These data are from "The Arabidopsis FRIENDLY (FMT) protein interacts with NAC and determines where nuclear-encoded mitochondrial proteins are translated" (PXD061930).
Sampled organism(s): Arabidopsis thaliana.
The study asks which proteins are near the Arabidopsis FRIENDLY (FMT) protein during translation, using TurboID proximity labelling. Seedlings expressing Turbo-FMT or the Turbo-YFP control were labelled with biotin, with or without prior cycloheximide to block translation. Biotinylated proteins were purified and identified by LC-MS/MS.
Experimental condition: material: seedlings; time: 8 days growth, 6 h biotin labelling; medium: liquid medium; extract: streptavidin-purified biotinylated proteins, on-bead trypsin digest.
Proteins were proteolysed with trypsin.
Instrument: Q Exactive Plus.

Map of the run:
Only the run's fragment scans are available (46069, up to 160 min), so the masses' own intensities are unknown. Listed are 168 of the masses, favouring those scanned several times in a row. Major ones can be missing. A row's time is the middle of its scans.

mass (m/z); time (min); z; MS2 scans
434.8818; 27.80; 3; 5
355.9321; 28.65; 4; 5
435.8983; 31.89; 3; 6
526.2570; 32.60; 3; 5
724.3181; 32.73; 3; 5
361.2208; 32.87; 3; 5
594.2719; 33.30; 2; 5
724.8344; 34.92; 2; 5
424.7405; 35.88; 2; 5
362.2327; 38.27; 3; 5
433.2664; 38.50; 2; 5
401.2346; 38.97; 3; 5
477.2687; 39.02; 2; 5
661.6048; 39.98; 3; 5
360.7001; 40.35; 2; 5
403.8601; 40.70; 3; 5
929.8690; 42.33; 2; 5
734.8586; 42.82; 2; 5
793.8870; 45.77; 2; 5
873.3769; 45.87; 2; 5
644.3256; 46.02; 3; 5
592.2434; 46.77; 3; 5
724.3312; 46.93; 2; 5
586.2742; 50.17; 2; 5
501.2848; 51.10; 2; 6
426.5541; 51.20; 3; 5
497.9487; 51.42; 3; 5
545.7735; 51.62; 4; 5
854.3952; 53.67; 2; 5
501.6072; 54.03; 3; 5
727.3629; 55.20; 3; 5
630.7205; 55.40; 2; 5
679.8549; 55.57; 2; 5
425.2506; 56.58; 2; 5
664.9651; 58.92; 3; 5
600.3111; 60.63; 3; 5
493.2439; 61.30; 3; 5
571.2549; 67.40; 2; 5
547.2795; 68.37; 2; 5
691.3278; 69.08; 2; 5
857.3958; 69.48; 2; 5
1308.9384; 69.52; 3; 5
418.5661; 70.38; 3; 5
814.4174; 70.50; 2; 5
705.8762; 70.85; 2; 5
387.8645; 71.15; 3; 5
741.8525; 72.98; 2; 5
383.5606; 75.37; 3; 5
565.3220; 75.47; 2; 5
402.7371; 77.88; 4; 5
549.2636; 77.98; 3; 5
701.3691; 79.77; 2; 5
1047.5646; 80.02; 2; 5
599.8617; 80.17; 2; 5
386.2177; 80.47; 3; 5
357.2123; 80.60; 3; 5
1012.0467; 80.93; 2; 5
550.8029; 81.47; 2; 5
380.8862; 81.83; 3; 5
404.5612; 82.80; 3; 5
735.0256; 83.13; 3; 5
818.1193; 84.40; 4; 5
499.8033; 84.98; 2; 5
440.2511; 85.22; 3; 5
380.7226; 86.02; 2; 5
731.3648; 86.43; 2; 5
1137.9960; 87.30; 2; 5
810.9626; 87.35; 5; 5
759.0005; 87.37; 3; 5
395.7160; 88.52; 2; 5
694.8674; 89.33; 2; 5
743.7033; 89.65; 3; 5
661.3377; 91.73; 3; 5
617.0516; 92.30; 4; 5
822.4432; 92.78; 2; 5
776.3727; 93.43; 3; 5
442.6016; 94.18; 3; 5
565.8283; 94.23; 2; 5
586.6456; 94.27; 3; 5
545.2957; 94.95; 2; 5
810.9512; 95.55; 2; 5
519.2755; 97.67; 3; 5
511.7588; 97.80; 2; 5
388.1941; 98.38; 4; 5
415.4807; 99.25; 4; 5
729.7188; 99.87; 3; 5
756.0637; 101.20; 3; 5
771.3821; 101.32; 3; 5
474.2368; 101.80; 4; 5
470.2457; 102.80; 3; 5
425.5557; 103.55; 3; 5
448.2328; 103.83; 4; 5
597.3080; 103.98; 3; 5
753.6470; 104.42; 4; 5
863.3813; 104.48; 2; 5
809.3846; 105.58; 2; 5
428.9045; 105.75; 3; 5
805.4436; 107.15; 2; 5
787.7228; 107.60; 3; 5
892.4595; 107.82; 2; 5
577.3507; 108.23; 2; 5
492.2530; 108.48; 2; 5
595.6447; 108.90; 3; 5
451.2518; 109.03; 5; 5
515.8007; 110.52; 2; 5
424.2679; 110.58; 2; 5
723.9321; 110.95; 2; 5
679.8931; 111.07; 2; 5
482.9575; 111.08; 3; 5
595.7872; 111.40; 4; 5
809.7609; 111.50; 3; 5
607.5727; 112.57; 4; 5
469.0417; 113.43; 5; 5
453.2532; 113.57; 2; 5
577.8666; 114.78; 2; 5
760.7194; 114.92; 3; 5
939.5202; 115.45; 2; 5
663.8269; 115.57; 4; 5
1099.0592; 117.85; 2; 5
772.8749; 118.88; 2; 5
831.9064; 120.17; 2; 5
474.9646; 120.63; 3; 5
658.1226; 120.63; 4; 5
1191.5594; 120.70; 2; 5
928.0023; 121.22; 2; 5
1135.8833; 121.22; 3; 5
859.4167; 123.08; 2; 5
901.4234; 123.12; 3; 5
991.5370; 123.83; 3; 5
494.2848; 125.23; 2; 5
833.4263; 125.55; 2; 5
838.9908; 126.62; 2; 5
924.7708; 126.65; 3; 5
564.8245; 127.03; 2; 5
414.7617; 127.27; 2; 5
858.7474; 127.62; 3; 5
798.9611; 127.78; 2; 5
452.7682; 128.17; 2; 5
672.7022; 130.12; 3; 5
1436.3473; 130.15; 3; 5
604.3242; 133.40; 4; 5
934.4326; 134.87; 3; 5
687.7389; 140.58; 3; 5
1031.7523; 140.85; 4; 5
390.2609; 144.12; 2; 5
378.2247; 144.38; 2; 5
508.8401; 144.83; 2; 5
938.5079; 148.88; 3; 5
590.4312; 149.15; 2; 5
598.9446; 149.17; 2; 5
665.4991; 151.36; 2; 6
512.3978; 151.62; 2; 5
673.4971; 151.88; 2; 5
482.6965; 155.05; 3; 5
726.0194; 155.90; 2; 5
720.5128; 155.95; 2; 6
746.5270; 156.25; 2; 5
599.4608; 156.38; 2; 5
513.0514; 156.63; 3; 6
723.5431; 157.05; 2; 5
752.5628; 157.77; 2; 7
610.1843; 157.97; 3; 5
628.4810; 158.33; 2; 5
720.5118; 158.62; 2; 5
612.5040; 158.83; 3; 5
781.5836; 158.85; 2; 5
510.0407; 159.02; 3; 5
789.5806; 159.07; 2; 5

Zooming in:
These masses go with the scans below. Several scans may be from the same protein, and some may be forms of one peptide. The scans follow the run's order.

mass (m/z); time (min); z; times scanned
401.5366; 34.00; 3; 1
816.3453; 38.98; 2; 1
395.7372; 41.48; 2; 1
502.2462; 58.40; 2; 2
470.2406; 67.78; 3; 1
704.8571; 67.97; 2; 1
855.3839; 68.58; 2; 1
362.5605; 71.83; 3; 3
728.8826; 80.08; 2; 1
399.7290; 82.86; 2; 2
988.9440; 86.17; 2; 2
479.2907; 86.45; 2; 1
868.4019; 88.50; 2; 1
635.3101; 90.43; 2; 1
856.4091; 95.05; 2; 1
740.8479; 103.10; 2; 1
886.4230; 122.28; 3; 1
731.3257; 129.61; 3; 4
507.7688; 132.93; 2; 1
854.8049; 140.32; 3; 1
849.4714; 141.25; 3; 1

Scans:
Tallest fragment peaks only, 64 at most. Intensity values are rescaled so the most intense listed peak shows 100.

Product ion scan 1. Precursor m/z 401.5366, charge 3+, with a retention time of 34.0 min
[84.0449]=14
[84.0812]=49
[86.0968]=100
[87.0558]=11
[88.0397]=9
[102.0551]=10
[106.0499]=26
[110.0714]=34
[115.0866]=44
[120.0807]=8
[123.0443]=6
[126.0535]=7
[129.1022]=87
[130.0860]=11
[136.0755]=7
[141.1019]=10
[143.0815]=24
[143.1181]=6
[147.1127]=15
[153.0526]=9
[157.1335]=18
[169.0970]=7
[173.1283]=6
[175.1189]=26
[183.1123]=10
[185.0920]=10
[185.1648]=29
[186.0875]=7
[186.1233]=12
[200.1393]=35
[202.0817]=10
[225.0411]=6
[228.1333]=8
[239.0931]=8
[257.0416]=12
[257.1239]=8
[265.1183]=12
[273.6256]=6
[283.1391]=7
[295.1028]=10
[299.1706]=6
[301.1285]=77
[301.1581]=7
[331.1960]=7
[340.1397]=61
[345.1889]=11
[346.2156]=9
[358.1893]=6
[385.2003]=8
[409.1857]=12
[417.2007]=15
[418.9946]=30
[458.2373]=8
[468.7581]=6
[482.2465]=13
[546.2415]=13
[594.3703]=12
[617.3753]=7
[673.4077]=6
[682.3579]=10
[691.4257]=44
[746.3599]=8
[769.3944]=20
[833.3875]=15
Peak labels:
m/z 86.10: imm(L/I)
m/z 115.09: a2
m/z 110.07: imm(H)
m/z 175.12: y1
m/z 143.08: b2
m/z 769.39: y7-CH4SO
m/z 833.39: y7
m/z 417.20: y7 2+
m/z 546.24: y4
m/z 482.25: y4-CH4SO
m/z 409.19: y3
m/z 345.19: y3-CH4SO
m/z 87.06: imm(N)
m/z 682.36: y6-CH4SO
m/z 257.12: b3
m/z 746.36: y6
m/z 385.20: y7-CH4SO 2+
m/z 273.63: y4 2+
m/z 299.17: int ANI
Leading candidate: AANISSIHSM(ox)R
Match probability: 99%

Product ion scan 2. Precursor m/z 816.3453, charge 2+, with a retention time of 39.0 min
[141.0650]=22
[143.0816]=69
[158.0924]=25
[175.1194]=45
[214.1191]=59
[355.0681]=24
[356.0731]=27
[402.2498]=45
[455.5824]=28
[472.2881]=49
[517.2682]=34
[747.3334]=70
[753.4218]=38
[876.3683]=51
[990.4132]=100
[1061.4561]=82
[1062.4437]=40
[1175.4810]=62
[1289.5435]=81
Peak labels:
m/z 990.41: y8
m/z 1061.46: y9
m/z 1289.54: y11
m/z 747.33: y6
m/z 143.08: b2
m/z 1175.48: y10
m/z 214.12: b3
m/z 876.37: y7
m/z 402.25: y3
m/z 175.12: y1
m/z 517.27: y4
m/z 158.09: y1-NH3
Leading candidate: AAAENNANEDDDLNR
Match probability: 99%

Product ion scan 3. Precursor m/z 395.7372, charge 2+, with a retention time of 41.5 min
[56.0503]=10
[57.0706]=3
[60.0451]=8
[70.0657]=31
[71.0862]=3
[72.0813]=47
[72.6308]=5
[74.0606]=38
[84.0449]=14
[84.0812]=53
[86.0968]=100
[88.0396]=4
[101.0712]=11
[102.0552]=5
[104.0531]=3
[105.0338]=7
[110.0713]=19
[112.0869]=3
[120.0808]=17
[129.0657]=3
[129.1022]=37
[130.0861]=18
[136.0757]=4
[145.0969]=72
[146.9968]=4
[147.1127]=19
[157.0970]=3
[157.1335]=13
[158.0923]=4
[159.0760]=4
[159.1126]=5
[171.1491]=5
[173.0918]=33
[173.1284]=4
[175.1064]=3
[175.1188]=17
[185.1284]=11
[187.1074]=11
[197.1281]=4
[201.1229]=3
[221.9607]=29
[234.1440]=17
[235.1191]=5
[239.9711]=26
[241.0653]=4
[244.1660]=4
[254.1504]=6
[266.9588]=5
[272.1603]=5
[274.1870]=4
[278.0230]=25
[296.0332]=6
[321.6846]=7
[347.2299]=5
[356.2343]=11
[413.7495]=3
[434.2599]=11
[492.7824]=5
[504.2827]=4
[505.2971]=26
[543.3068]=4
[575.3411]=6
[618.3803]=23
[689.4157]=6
Peak labels:
m/z 86.10: imm(L/I)
m/z 145.10: a2
m/z 84.08: imm(K-NH3)
m/z 74.06: a1
m/z 129.10: y1-H2O
m/z 173.09: b2
m/z 505.30: y5
m/z 618.38: y6
m/z 147.11: y1
m/z 130.09: y1-NH3
m/z 234.14: y2
m/z 157.13: int AI-CO
m/z 434.26: y4
m/z 185.13: int AI
m/z 60.05: imm(S)
m/z 254.15: int IAS-H2O
m/z 689.42: y7
m/z 347.23: y3
m/z 272.16: int IAS
m/z 159.08: int AS
m/z 173.13: int SL-CO
m/z 201.12: int SL
Leading candidate: TAIASLSK
Match probability: 99%

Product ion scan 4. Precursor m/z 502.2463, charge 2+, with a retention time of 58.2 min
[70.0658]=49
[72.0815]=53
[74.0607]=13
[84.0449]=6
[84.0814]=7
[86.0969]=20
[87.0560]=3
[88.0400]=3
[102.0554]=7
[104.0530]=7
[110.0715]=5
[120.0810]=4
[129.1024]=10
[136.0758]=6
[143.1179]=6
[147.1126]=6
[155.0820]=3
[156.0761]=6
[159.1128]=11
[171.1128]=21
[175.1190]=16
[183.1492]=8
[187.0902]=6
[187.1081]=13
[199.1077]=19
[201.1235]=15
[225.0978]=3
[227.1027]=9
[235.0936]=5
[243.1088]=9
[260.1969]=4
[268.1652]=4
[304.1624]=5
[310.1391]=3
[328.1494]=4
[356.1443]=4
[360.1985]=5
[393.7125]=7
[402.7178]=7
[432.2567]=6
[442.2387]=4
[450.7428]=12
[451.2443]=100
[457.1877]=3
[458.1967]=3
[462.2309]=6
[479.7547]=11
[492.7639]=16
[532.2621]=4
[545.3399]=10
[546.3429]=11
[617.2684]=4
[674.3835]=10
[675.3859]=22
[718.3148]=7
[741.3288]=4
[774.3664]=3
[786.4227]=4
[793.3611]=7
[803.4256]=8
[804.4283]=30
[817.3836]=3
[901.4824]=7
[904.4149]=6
Peak labels:
m/z 72.08: imm(V)
m/z 70.07: imm(P)
m/z 74.06: imm(T)
m/z 187.11: b2
m/z 159.11: a2
m/z 243.11: y2
m/z 718.31: y6
m/z 136.08: imm(Y)
m/z 156.08: y1
m/z 904.41: y8
m/z 110.07: imm(H)
m/z 617.27: y5
m/z 268.17: b3-H2O
m/z 817.38: y7
m/z 225.10: y2-H2O
m/z 87.06: imm(N)
Leading candidate: VSVTNPYSH
Match probability: 90%

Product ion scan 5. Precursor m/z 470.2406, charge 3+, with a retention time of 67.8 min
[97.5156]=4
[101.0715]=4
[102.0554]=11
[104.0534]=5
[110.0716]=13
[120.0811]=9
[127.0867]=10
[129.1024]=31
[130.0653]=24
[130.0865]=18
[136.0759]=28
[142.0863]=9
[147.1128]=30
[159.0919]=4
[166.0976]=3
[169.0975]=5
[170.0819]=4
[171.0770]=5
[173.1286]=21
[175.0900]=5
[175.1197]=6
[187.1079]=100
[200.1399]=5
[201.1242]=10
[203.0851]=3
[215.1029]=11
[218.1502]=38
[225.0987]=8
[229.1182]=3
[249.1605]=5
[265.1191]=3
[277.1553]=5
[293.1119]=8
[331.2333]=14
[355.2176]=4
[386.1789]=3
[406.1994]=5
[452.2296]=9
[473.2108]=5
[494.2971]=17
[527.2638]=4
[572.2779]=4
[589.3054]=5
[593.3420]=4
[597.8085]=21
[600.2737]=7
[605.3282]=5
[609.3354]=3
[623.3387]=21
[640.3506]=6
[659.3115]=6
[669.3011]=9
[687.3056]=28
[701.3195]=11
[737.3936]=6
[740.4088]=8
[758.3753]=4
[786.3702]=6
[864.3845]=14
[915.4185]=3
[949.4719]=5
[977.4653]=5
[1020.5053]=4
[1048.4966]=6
Peak labels:
m/z 187.11: a2
m/z 218.15: y2
m/z 129.10: y1-H2O
m/z 147.11: y1
m/z 687.31: b6
m/z 136.08: imm(Y)
m/z 623.34: y5
m/z 597.81: y10 2+
m/z 130.09: y1-NH3
m/z 494.30: y4
m/z 331.23: y3
m/z 102.06: imm(E)
m/z 215.10: b2
m/z 201.12: y2-NH3
m/z 669.30: b6-H2O
m/z 293.11: int EY
m/z 600.27: b5
m/z 786.37: b7
m/z 659.31: a6
m/z 473.21: int NRDS
m/z 277.16: int YL
m/z 406.20: int EYL
m/z 200.14: y2-H2O
m/z 249.16: int YL-CO
m/z 605.33: y5-H2O
m/z 758.38: a7
m/z 572.28: a5
m/z 229.12: int VE
m/z 915.42: b8
m/z 386.18: int NRD
m/z 265.12: int EY-CO
Leading candidate: DVNRDSVEYLAK
Match probability: 99%

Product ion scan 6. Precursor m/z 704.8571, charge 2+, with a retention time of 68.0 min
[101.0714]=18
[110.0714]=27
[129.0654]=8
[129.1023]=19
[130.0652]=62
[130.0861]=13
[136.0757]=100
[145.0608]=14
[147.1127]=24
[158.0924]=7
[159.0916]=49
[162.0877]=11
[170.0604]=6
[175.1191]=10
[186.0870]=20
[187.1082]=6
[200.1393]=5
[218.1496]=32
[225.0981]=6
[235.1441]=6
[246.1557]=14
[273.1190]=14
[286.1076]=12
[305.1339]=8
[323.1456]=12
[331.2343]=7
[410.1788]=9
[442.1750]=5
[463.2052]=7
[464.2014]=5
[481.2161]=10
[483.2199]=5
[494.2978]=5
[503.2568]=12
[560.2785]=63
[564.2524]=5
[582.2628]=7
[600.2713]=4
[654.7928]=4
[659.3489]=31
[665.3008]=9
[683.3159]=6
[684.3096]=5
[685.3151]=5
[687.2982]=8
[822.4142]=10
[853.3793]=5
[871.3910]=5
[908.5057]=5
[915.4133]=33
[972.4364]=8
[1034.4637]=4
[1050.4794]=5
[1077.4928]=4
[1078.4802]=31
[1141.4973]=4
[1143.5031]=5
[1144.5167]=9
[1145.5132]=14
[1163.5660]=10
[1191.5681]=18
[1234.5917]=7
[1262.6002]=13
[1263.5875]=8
Same neutral mass as scan 5, at another charge and at about the same time. Shared peaks include scan 5's b5, b6, b8, y1, y2, y3 and y4.
Peak labels:
m/z 136.08: imm(Y)
m/z 915.41: b8
m/z 218.15: y2
m/z 1078.48: b9
m/z 147.11: y1
m/z 129.10: y1-H2O
m/z 1191.57: b10
m/z 130.09: y1-NH3
m/z 1262.60: b11
m/z 1163.57: a10
m/z 687.30: b6
m/z 582.26: b5-H2O
m/z 331.23: y3
m/z 187.11: a2
m/z 494.30: y4
m/z 1050.48: a9
m/z 200.14: y2-H2O
m/z 600.27: b5
Leading candidate: DVNRDSVEYLAK
Match probability: 99%

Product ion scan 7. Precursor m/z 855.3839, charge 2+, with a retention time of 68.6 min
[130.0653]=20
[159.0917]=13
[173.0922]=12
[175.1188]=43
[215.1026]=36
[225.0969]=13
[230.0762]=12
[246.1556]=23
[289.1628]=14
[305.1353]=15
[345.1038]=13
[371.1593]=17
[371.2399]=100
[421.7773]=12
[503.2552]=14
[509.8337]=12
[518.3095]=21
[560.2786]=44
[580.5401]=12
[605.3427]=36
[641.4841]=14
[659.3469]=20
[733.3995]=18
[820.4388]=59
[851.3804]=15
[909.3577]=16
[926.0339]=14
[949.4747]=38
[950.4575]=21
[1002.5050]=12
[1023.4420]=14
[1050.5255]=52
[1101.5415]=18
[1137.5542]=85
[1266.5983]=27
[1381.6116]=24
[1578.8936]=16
Peak labels:
m/z 371.24: y3
m/z 1137.55: y10
m/z 820.44: y7
m/z 1050.53: y9
m/z 560.28: y10-H2O 2+
m/z 175.12: y1
m/z 949.47: y8
m/z 215.10: b2
m/z 605.34: y5
m/z 1266.60: y11
m/z 1381.61: y12
m/z 518.31: y4
m/z 733.40: y6
m/z 345.10: int DND
m/z 230.08: int DN
Leading candidate: VDNDESTESQSFPVR
Match probability: 99%

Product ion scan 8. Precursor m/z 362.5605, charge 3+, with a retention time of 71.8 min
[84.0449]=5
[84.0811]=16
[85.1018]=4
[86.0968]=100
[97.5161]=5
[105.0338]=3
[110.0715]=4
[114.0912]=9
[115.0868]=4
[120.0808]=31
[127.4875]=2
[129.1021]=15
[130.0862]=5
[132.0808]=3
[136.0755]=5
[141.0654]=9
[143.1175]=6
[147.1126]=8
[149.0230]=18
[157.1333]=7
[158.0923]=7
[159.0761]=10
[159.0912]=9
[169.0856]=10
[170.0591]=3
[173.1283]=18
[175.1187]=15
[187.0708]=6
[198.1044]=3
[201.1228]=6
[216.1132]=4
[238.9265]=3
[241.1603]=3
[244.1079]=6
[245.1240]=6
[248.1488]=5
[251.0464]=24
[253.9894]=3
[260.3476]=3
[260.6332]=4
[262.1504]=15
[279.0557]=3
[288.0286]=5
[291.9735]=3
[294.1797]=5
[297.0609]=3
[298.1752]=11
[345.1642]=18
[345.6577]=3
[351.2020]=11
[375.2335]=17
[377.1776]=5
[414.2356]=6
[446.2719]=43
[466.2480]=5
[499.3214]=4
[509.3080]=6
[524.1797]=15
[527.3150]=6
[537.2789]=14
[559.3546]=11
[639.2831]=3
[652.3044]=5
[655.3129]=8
Peak labels:
m/z 86.10: imm(L/I)
m/z 446.27: y4
m/z 375.23: y3
m/z 84.08: imm(K-NH3)
m/z 175.12: y1
m/z 262.15: y2
m/z 298.18: int PSI
m/z 559.35: y5
m/z 158.09: y1-NH3
m/z 509.31: b5-H2O
m/z 414.24: b4
m/z 245.12: y2-NH3
m/z 527.32: b5
m/z 499.32: a5
Leading candidate: KTPSILALSR
Match probability: 99%

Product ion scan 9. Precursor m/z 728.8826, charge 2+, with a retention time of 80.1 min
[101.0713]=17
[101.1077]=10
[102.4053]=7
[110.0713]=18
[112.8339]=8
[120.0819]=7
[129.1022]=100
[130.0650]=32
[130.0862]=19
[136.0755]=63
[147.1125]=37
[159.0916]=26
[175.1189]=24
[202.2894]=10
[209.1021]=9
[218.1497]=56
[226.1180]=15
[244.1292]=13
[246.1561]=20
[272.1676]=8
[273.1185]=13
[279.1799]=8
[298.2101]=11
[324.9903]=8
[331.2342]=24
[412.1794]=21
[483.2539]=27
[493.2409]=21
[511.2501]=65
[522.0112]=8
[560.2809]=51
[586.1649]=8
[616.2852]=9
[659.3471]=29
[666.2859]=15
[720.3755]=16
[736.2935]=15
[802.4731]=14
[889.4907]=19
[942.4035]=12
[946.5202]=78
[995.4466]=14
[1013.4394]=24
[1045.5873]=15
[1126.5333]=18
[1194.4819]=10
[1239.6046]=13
Peak labels:
m/z 129.10: y1-H2O
m/z 946.52: y10
m/z 511.25: b5
m/z 218.15: y2
m/z 147.11: y1
m/z 483.25: a5
m/z 1013.44: b11
m/z 331.23: y3
m/z 493.24: b5-H2O
m/z 412.18: b4
m/z 130.09: y1-NH3
m/z 889.49: y9
m/z 1126.53: b12
m/z 101.07: imm(Q)
m/z 720.38: precursor-NH3 2+
m/z 1045.59: y11
m/z 995.45: b11-H2O
m/z 802.47: y8
m/z 244.13: int DK
m/z 1239.60: b13
m/z 942.40: b10
m/z 298.21: int ALL
m/z 101.11: imm(K)
Leading candidate: (pyro)-QGDKVGSSEAALLAK
Match probability: 99%

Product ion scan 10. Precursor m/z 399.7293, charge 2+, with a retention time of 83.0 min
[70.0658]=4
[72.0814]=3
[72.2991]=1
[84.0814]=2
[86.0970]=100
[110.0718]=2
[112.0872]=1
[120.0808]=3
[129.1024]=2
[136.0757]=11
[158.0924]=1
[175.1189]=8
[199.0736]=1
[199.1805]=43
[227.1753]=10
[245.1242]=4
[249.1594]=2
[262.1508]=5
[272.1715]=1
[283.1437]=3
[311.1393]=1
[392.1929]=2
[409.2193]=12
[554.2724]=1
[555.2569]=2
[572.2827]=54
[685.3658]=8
Peak labels:
m/z 86.10: imm(L/I)
m/z 572.28: y5
m/z 199.18: a2
m/z 227.18: b2
m/z 685.37: y6
m/z 555.26: y5-NH3
m/z 129.10: y1-H2O
m/z 110.07: imm(H)
m/z 84.08: imm(K-NH3)
m/z 554.27: y5-H2O
Leading candidate: ILSHSNK
Match probability: 40%
Lower-ranked matches: something unlisted (60%)

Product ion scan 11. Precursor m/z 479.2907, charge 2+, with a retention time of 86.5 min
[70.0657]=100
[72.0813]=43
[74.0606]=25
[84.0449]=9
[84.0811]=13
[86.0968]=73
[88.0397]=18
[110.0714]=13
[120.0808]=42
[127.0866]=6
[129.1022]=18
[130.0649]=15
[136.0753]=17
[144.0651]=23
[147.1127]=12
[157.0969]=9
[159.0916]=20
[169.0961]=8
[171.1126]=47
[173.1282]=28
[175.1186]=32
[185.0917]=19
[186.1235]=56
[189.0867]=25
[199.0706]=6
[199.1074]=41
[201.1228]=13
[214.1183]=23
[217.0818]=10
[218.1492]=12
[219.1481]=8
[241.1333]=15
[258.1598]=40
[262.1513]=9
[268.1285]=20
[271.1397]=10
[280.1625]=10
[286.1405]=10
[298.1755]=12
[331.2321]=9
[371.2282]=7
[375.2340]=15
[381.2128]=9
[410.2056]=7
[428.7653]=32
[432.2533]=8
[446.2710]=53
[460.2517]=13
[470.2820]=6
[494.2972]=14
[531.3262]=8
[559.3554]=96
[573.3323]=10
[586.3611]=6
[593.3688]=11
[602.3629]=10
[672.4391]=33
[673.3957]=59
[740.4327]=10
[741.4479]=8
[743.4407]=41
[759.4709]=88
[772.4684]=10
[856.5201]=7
Relative to scan 8, the neutral mass is about 128.09 Da lighter. Shared peaks include that scan's y1, y2, y3, y4 and y5. Shifted by that mass: scan 8's b4 to 286.14 (b3 here).
Peak labels:
m/z 70.07: imm(P)
m/z 559.36: y5
m/z 759.47: y7
m/z 86.10: imm(L/I)
m/z 446.27: y4
m/z 171.11: a2
m/z 199.11: b2
m/z 672.44: y6
m/z 428.77: y8 2+
m/z 175.12: y1
m/z 173.13: int SI-CO
m/z 74.06: a1
m/z 268.13: b3-H2O
m/z 185.09: int PS
m/z 375.23: y3
m/z 494.30: b5-H2O
m/z 201.12: int SI
m/z 298.18: int PSI
m/z 286.14: b3
m/z 280.16: int PSI-H2O
m/z 262.15: y2
m/z 381.21: b4-H2O
m/z 157.10: int PS-CO
m/z 856.52: y8
m/z 470.28: precursor-H2O 2+
Leading candidate: TPSILALSR
Match probability: 99%
Likely interfering peptide: WVAAVLSGR, 2+, precursor 479.78. Ions: y4 432.25, y5 531.33, y6 602.36, y7 673.40, y8 772.47

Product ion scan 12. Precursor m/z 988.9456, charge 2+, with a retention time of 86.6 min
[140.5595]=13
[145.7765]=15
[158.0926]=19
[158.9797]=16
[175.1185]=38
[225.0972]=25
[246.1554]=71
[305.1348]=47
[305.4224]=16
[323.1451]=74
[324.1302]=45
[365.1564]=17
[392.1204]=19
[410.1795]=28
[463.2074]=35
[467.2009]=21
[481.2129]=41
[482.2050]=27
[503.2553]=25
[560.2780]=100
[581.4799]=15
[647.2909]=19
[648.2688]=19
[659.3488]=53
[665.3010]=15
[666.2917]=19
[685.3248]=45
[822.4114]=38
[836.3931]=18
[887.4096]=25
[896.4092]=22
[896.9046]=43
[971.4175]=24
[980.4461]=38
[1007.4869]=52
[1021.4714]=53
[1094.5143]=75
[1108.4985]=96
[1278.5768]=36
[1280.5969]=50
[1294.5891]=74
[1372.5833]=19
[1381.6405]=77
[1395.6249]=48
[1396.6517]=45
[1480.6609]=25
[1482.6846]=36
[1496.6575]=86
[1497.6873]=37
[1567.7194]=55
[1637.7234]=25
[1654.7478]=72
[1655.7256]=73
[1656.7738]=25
Peak labels: no assignments
Leading candidate: no reliable match

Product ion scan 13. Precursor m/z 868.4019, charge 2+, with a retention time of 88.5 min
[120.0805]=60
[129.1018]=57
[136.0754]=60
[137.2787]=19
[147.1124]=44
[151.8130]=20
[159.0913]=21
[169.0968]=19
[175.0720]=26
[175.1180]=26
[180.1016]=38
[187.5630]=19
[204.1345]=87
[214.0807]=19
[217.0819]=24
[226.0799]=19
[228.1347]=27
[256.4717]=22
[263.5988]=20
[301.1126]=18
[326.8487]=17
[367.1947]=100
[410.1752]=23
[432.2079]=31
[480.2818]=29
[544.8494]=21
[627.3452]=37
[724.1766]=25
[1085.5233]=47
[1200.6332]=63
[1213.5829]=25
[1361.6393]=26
Peak labels:
m/z 367.19: y3
m/z 204.13: y2
m/z 136.08: imm(Y)
m/z 120.08: imm(F)
m/z 129.10: y1-H2O
m/z 1085.52: y9
m/z 147.11: y1
m/z 627.35: y5
m/z 480.28: y4
m/z 175.07: b2
m/z 1213.58: y10
m/z 214.08: b3-H2O
m/z 301.11: b4-H2O
Leading candidate: SSGSGFQSNQEFLYGK
Match probability: 99%

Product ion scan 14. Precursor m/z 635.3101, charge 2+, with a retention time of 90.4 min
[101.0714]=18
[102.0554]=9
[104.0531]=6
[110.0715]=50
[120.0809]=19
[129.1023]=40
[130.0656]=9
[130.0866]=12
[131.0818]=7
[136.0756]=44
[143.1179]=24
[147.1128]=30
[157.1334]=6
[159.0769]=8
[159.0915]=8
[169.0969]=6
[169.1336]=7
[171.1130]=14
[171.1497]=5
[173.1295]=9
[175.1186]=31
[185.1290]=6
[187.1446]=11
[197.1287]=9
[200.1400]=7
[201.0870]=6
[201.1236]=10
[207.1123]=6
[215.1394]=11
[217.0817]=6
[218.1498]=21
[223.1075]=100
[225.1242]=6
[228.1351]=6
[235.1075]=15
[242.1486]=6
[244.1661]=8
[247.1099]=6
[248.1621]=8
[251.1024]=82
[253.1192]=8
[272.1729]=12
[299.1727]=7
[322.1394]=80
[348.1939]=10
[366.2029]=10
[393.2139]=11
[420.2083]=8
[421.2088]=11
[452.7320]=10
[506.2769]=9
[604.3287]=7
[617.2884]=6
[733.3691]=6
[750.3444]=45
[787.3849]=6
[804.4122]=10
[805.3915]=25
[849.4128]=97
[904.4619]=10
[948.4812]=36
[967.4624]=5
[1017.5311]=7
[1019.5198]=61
Peak labels:
m/z 223.11: a2
m/z 849.41: y7
m/z 251.10: b2
m/z 322.14: b3
m/z 1019.52: y9
m/z 750.34: y6
m/z 136.08: imm(Y)
m/z 948.48: y8
m/z 175.12: y1
m/z 143.12: int AV-CO
m/z 235.11: int YA
m/z 171.11: int AV
m/z 421.21: b4
m/z 393.21: a4
m/z 201.12: int VT
m/z 173.13: int VT-CO
m/z 102.06: imm(E)
m/z 506.28: y4
m/z 207.11: int YA-CO
m/z 617.29: b6-H2O
m/z 104.05: imm(M)
Leading candidate: SYAVVDEMVTR
Match probability: 99%

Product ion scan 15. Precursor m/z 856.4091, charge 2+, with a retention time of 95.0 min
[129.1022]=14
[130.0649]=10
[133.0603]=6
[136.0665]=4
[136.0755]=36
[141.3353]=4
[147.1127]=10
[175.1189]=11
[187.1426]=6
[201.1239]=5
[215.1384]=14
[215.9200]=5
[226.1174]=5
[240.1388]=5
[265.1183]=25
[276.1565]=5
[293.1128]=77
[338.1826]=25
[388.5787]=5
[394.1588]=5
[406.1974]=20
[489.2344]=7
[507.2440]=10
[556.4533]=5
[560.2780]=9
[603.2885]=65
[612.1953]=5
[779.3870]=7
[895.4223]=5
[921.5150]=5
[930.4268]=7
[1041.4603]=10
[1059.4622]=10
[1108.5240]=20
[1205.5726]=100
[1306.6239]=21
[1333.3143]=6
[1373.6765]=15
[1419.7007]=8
Peak labels:
m/z 1205.57: y11
m/z 293.11: b2
m/z 603.29: y11 2+
m/z 136.08: imm(Y)
m/z 265.12: a2
m/z 1306.62: y12
m/z 406.20: b3
m/z 1108.52: y10
m/z 129.10: y1-H2O
m/z 215.14: int IT
m/z 147.11: y1
m/z 507.24: b4
m/z 1419.70: y13
m/z 779.39: y7
m/z 489.23: b4-H2O
m/z 187.14: int IT-CO
m/z 276.16: y2
Leading candidate: YEITPPTMSSSEIEK
Match probability: 99%

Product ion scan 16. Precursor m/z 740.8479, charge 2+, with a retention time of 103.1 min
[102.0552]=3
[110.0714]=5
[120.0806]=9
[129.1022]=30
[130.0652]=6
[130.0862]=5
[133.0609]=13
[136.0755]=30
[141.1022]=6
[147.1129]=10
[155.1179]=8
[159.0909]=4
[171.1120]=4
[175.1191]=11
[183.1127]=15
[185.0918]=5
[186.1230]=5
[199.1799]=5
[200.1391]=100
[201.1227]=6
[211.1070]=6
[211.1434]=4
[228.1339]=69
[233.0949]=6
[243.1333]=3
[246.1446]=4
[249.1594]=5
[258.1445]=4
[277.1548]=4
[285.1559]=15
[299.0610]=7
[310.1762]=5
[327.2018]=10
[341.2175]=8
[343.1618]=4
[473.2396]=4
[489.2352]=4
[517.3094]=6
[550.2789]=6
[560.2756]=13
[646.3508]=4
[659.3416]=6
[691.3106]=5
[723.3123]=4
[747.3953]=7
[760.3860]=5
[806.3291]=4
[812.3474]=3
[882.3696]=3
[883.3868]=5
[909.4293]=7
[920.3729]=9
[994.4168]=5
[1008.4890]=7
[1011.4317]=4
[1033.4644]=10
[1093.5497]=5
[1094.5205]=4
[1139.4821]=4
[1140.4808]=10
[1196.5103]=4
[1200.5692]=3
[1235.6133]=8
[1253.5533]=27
Peak labels:
m/z 200.14: a2
m/z 228.13: b2
m/z 129.10: y1-H2O
m/z 136.08: imm(Y)
m/z 1253.55: y10
m/z 285.16: b3
m/z 560.28: y4
m/z 1033.46: y8
m/z 147.11: y1
m/z 920.37: y7
m/z 211.11: b2-NH3
m/z 249.16: int YI-CO
m/z 130.09: y1-NH3
m/z 691.31: y5
m/z 310.18: y2
m/z 473.24: y3
m/z 171.11: int LG
m/z 343.16: int IND
m/z 277.15: int YI
Leading candidate: NLGYINDMSYYK
Match probability: 90%

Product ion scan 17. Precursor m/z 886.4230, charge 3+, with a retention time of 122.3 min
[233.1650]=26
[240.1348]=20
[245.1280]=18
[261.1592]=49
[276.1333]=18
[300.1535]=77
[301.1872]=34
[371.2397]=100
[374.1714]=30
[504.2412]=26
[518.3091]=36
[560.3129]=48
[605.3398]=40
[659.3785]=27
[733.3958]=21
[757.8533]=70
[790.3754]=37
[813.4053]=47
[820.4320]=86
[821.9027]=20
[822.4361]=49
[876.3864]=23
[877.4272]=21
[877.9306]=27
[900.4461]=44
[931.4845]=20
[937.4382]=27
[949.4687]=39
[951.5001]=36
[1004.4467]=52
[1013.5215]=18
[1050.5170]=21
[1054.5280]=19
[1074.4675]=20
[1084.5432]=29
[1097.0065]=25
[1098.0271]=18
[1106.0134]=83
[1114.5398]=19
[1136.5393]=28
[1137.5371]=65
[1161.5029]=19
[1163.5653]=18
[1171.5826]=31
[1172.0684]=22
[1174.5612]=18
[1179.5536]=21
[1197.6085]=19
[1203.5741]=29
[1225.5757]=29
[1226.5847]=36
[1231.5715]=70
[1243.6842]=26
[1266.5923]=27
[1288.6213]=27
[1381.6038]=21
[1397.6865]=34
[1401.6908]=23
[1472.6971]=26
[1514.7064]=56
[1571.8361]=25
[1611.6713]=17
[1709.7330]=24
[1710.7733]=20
Against scan 7, this peptide measures about 947.49 Da heavier. Recurring here: scan 7's y5, y6, y7, y8, y9, y10, y11 and y12.
Peak labels:
m/z 371.24: y3
m/z 820.43: y7
m/z 1106.01: y19 2+
m/z 300.15: b3
m/z 1137.54: y10
m/z 605.34: y5
m/z 949.47: y8
m/z 518.31: y4
m/z 374.17: int EFP
m/z 1266.59: y11
m/z 1097.01: y19-H2O 2+
m/z 1709.73: y15
m/z 1381.60: y12
m/z 733.40: y6
m/z 1050.52: y9
m/z 1179.55: y20 2+
Leading candidate: GIEFPFEKVDNDESTESQSFPVR
Match probability: 90%

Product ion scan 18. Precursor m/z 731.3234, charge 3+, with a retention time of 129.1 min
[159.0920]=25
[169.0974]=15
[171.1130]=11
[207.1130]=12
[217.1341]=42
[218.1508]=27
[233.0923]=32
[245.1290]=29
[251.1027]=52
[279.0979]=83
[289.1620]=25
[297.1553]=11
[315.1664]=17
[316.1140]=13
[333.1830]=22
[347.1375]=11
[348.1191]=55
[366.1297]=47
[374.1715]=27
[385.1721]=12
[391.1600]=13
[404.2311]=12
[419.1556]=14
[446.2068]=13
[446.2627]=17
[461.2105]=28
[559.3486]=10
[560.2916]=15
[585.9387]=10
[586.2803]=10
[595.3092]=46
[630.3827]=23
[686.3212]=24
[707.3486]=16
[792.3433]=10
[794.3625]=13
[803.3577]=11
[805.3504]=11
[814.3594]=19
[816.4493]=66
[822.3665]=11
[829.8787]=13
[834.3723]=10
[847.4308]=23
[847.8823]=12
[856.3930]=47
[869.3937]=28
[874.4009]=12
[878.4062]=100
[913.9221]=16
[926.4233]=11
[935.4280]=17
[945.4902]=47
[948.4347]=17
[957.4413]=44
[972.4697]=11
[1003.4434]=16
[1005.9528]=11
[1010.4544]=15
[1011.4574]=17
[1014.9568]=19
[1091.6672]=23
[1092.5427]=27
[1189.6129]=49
Peak labels: no assignments
Leading candidate: no reliable match

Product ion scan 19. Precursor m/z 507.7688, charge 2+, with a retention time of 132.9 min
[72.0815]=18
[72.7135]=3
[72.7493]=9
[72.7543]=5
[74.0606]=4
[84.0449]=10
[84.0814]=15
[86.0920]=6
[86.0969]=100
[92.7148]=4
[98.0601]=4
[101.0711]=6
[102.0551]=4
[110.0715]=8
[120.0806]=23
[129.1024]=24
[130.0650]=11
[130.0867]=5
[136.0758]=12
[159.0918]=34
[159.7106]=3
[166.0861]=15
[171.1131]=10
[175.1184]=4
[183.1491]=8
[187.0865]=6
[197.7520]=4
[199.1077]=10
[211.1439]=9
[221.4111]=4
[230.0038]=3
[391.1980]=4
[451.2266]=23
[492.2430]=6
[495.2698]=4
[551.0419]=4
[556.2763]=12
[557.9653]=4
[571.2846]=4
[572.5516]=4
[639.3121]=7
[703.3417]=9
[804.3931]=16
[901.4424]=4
Peak labels:
m/z 86.10: imm(L/I)
m/z 120.08: imm(F)
m/z 451.23: y7 2+
m/z 804.39: y6
m/z 84.08: imm(K-NH3)
m/z 166.09: y1
m/z 556.28: y4
m/z 171.11: int PT-CO
m/z 199.11: int PT
m/z 211.14: b2
m/z 703.34: y5
m/z 183.15: a2
m/z 492.24: int TFKD
m/z 901.44: y7
m/z 391.20: int FKD
m/z 74.06: imm(T)
Leading candidate: LPTFKDFF
Match probability: 99%

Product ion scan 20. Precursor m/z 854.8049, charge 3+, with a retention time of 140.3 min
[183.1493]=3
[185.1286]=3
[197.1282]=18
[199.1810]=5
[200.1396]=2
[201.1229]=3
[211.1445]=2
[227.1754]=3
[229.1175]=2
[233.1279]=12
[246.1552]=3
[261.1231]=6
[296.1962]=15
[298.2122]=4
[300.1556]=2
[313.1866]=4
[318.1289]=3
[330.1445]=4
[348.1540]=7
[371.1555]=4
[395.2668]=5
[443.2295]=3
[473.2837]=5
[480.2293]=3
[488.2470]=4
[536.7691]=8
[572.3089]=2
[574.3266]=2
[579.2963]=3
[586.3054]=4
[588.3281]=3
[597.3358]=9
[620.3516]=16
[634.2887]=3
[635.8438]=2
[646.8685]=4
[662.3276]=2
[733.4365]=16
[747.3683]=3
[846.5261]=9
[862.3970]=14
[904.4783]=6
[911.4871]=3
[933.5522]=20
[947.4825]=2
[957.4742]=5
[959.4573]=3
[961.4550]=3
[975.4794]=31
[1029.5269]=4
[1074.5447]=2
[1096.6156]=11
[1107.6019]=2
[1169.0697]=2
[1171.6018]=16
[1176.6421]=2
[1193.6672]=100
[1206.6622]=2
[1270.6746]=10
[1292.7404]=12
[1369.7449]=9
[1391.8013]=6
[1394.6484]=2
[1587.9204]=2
Peak labels:
m/z 1193.67: y10
m/z 975.48: b9
m/z 933.55: y8
m/z 197.13: int PV
m/z 733.44: y6
m/z 1171.60: b11
m/z 620.35: y5
m/z 296.20: int PVV
m/z 862.40: b8
m/z 233.13: int PY-CO
m/z 1292.74: y11
m/z 1096.62: y9
m/z 1270.67: b12
m/z 846.53: y7
m/z 597.34: y10 2+
m/z 1369.74: b13
m/z 536.77: b10 2+
m/z 348.15: int PYS
m/z 261.12: int PY
m/z 1391.80: y12
m/z 199.18: int IL-CO
m/z 957.47: b9-H2O
m/z 473.28: y4
m/z 395.27: int PVVV
m/z 586.31: b11 2+
m/z 330.14: int PYS-H2O
m/z 646.87: y11 2+
m/z 298.21: int VVV
m/z 488.25: b9 2+
m/z 747.37: b7
m/z 183.15: int IP-CO
m/z 588.33: y10-H2O 2+
m/z 911.49: b9-CH4SO
m/z 227.18: int IL
m/z 246.16: y2
m/z 634.29: b6
m/z 185.13: int AL
m/z 201.12: int SI
m/z 1587.92: y14
m/z 574.33: int PYSIL
m/z 200.14: b2
m/z 947.48: a9
m/z 300.16: int ALD
m/z 1107.60: b11-CH4SO
m/z 211.14: int IP
m/z 229.12: int LD
m/z 1176.64: y10-NH3
m/z 635.84: b12 2+
Leading candidate: AKDM(ox)TALDIPVVVPYSILFNLAR
Match probability: 99%

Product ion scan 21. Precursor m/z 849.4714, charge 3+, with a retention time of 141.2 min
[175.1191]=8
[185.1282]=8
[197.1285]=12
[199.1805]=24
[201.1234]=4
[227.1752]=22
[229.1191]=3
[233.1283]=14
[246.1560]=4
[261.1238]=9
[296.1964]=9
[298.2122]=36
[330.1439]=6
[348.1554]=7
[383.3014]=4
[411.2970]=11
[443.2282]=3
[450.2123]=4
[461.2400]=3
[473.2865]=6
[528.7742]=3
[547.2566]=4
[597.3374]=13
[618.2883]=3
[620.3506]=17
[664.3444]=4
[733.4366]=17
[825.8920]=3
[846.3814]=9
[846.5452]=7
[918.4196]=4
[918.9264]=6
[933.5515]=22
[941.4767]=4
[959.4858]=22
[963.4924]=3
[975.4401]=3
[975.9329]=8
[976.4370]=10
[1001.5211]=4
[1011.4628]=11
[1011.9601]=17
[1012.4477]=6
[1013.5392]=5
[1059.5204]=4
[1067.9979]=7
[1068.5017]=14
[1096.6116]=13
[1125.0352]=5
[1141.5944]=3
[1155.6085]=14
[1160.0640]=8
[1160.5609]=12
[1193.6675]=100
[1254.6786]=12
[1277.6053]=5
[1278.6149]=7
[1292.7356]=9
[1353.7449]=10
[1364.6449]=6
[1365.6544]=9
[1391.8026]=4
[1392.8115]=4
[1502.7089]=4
Against scan 20, this peptide measures about 16.00 Da lighter. Recurring here: scan 20's y5, y6, y8, y9, y10, y10 2+, y11 and y12. Moved by the same mass, divided by the ion's charge: scan 20's b6 to 618.29, b9 to 959.49, b10 2+ to 528.77, b11 to 1155.61, b12 to 1254.68.
Peak labels:
m/z 1193.67: y10
m/z 298.21: int VVV
m/z 199.18: int IL-CO
m/z 227.18: int IL
m/z 933.55: y8
m/z 959.49: b9
m/z 620.35: y5
m/z 733.44: y6
m/z 233.13: int PY-CO
m/z 1155.61: b11
m/z 597.34: y10 2+
m/z 1096.61: y9
m/z 1254.68: b12
m/z 197.13: int PV
m/z 1353.74: b13
m/z 296.20: int PVV
m/z 261.12: int PY
m/z 1292.74: y11
m/z 175.12: y1
m/z 185.13: int AL
m/z 348.16: int PYS
m/z 330.14: int PYS-H2O
m/z 473.29: y4
m/z 201.12: int SI
m/z 941.48: b9-H2O
m/z 1392.81: y12 iso1
m/z 246.16: y2
m/z 547.26: b5
m/z 1391.80: y12
m/z 229.12: int LD
m/z 461.24: int PYSI
m/z 528.77: b10 2+
m/z 618.29: b6
Leading candidate: AKDMTALDIPVVVPYSILFNLAR
Match probability: 99%

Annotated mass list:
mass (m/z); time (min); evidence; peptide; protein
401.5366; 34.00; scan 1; AANISSIHSM(ox)R; Uncharacterized protein T12C14_230 (Q9LZN7)
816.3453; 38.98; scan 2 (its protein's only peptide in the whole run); AAAENNANEDDDLNR; CCR4-2 (rests on one peptide)
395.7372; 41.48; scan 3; TAIASLSK; Uncharacterized protein T12C14_230 (Q9LZN7)
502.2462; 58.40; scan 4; VSVTNPYSH; LEA14
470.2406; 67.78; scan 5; DVNRDSVEYLAK; LEA14
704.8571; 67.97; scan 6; DVNRDSVEYLAK; LEA14
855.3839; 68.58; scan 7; VDNDESTESQSFPVR; hypothetical protein (A0A178VRY6)
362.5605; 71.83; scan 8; KTPSILALSR; TKL-1
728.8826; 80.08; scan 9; (pyro)-QGDKVGSSEAALLAK; RPP0B (or a close relative)
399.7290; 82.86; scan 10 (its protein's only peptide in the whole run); ILSHSNK (only a guess); ARR7, if the peptide is right (rests on one peptide)
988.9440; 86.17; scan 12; unlabelled; -
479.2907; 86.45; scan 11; TPSILALSR; TKL-1
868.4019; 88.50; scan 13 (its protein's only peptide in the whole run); SSGSGFQSNQEFLYGK; XTH17 (or a close relative) (rests on one peptide)
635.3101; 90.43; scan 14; SYAVVDEMVTR; F14J16.7 (Q9LG30)
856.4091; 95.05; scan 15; YEITPPTMSSSEIEK; hypothetical protein (A0A178VRY6)
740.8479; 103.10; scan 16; NLGYINDMSYYK; F14J16.7 (Q9LG30)
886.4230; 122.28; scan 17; GIEFPFEKVDNDESTESQSFPVR; hypothetical protein (A0A178VRY6)
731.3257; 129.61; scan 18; unlabelled; -
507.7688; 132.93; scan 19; LPTFKDFF; LEA14
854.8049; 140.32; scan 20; AKDM(ox)TALDIPVVVPYSILFNLAR; LEA14
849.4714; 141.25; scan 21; AKDMTALDIPVVVPYSILFNLAR; LEA14

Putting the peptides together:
- Scans 1 and 3: 2 peptides of Uncharacterized protein T12C14_230 (T12C14_230, Q9LZN7). These scans cover residues 202-212 and 270-277 of its 342 residues.
- Scans 4, 5, 6, 19, 20 and 21: 4 peptides of Probable desiccation-related protein LEA14 (LEA14, O03983). These scans cover residues 33-53, 84-106 and 144-151 of its 151 residues.
- Scans 7, 15 and 17: 3 peptides of hypothetical protein (At2g41380, A0A178VRY6). These scans cover residues 79-93 and 176-198 of its 269 residues.
- Scans 8 and 11: 2 peptides of Transketolase-1, chloroplastic (TKL-1, Q8RWV0). These scans cover residues 589-598 of its 741 residues.
- Scans 14 and 16: 2 peptides of F14J16.7 (Q9LG30). These scans cover residues 76-87 and 500-510 of its 585 residues.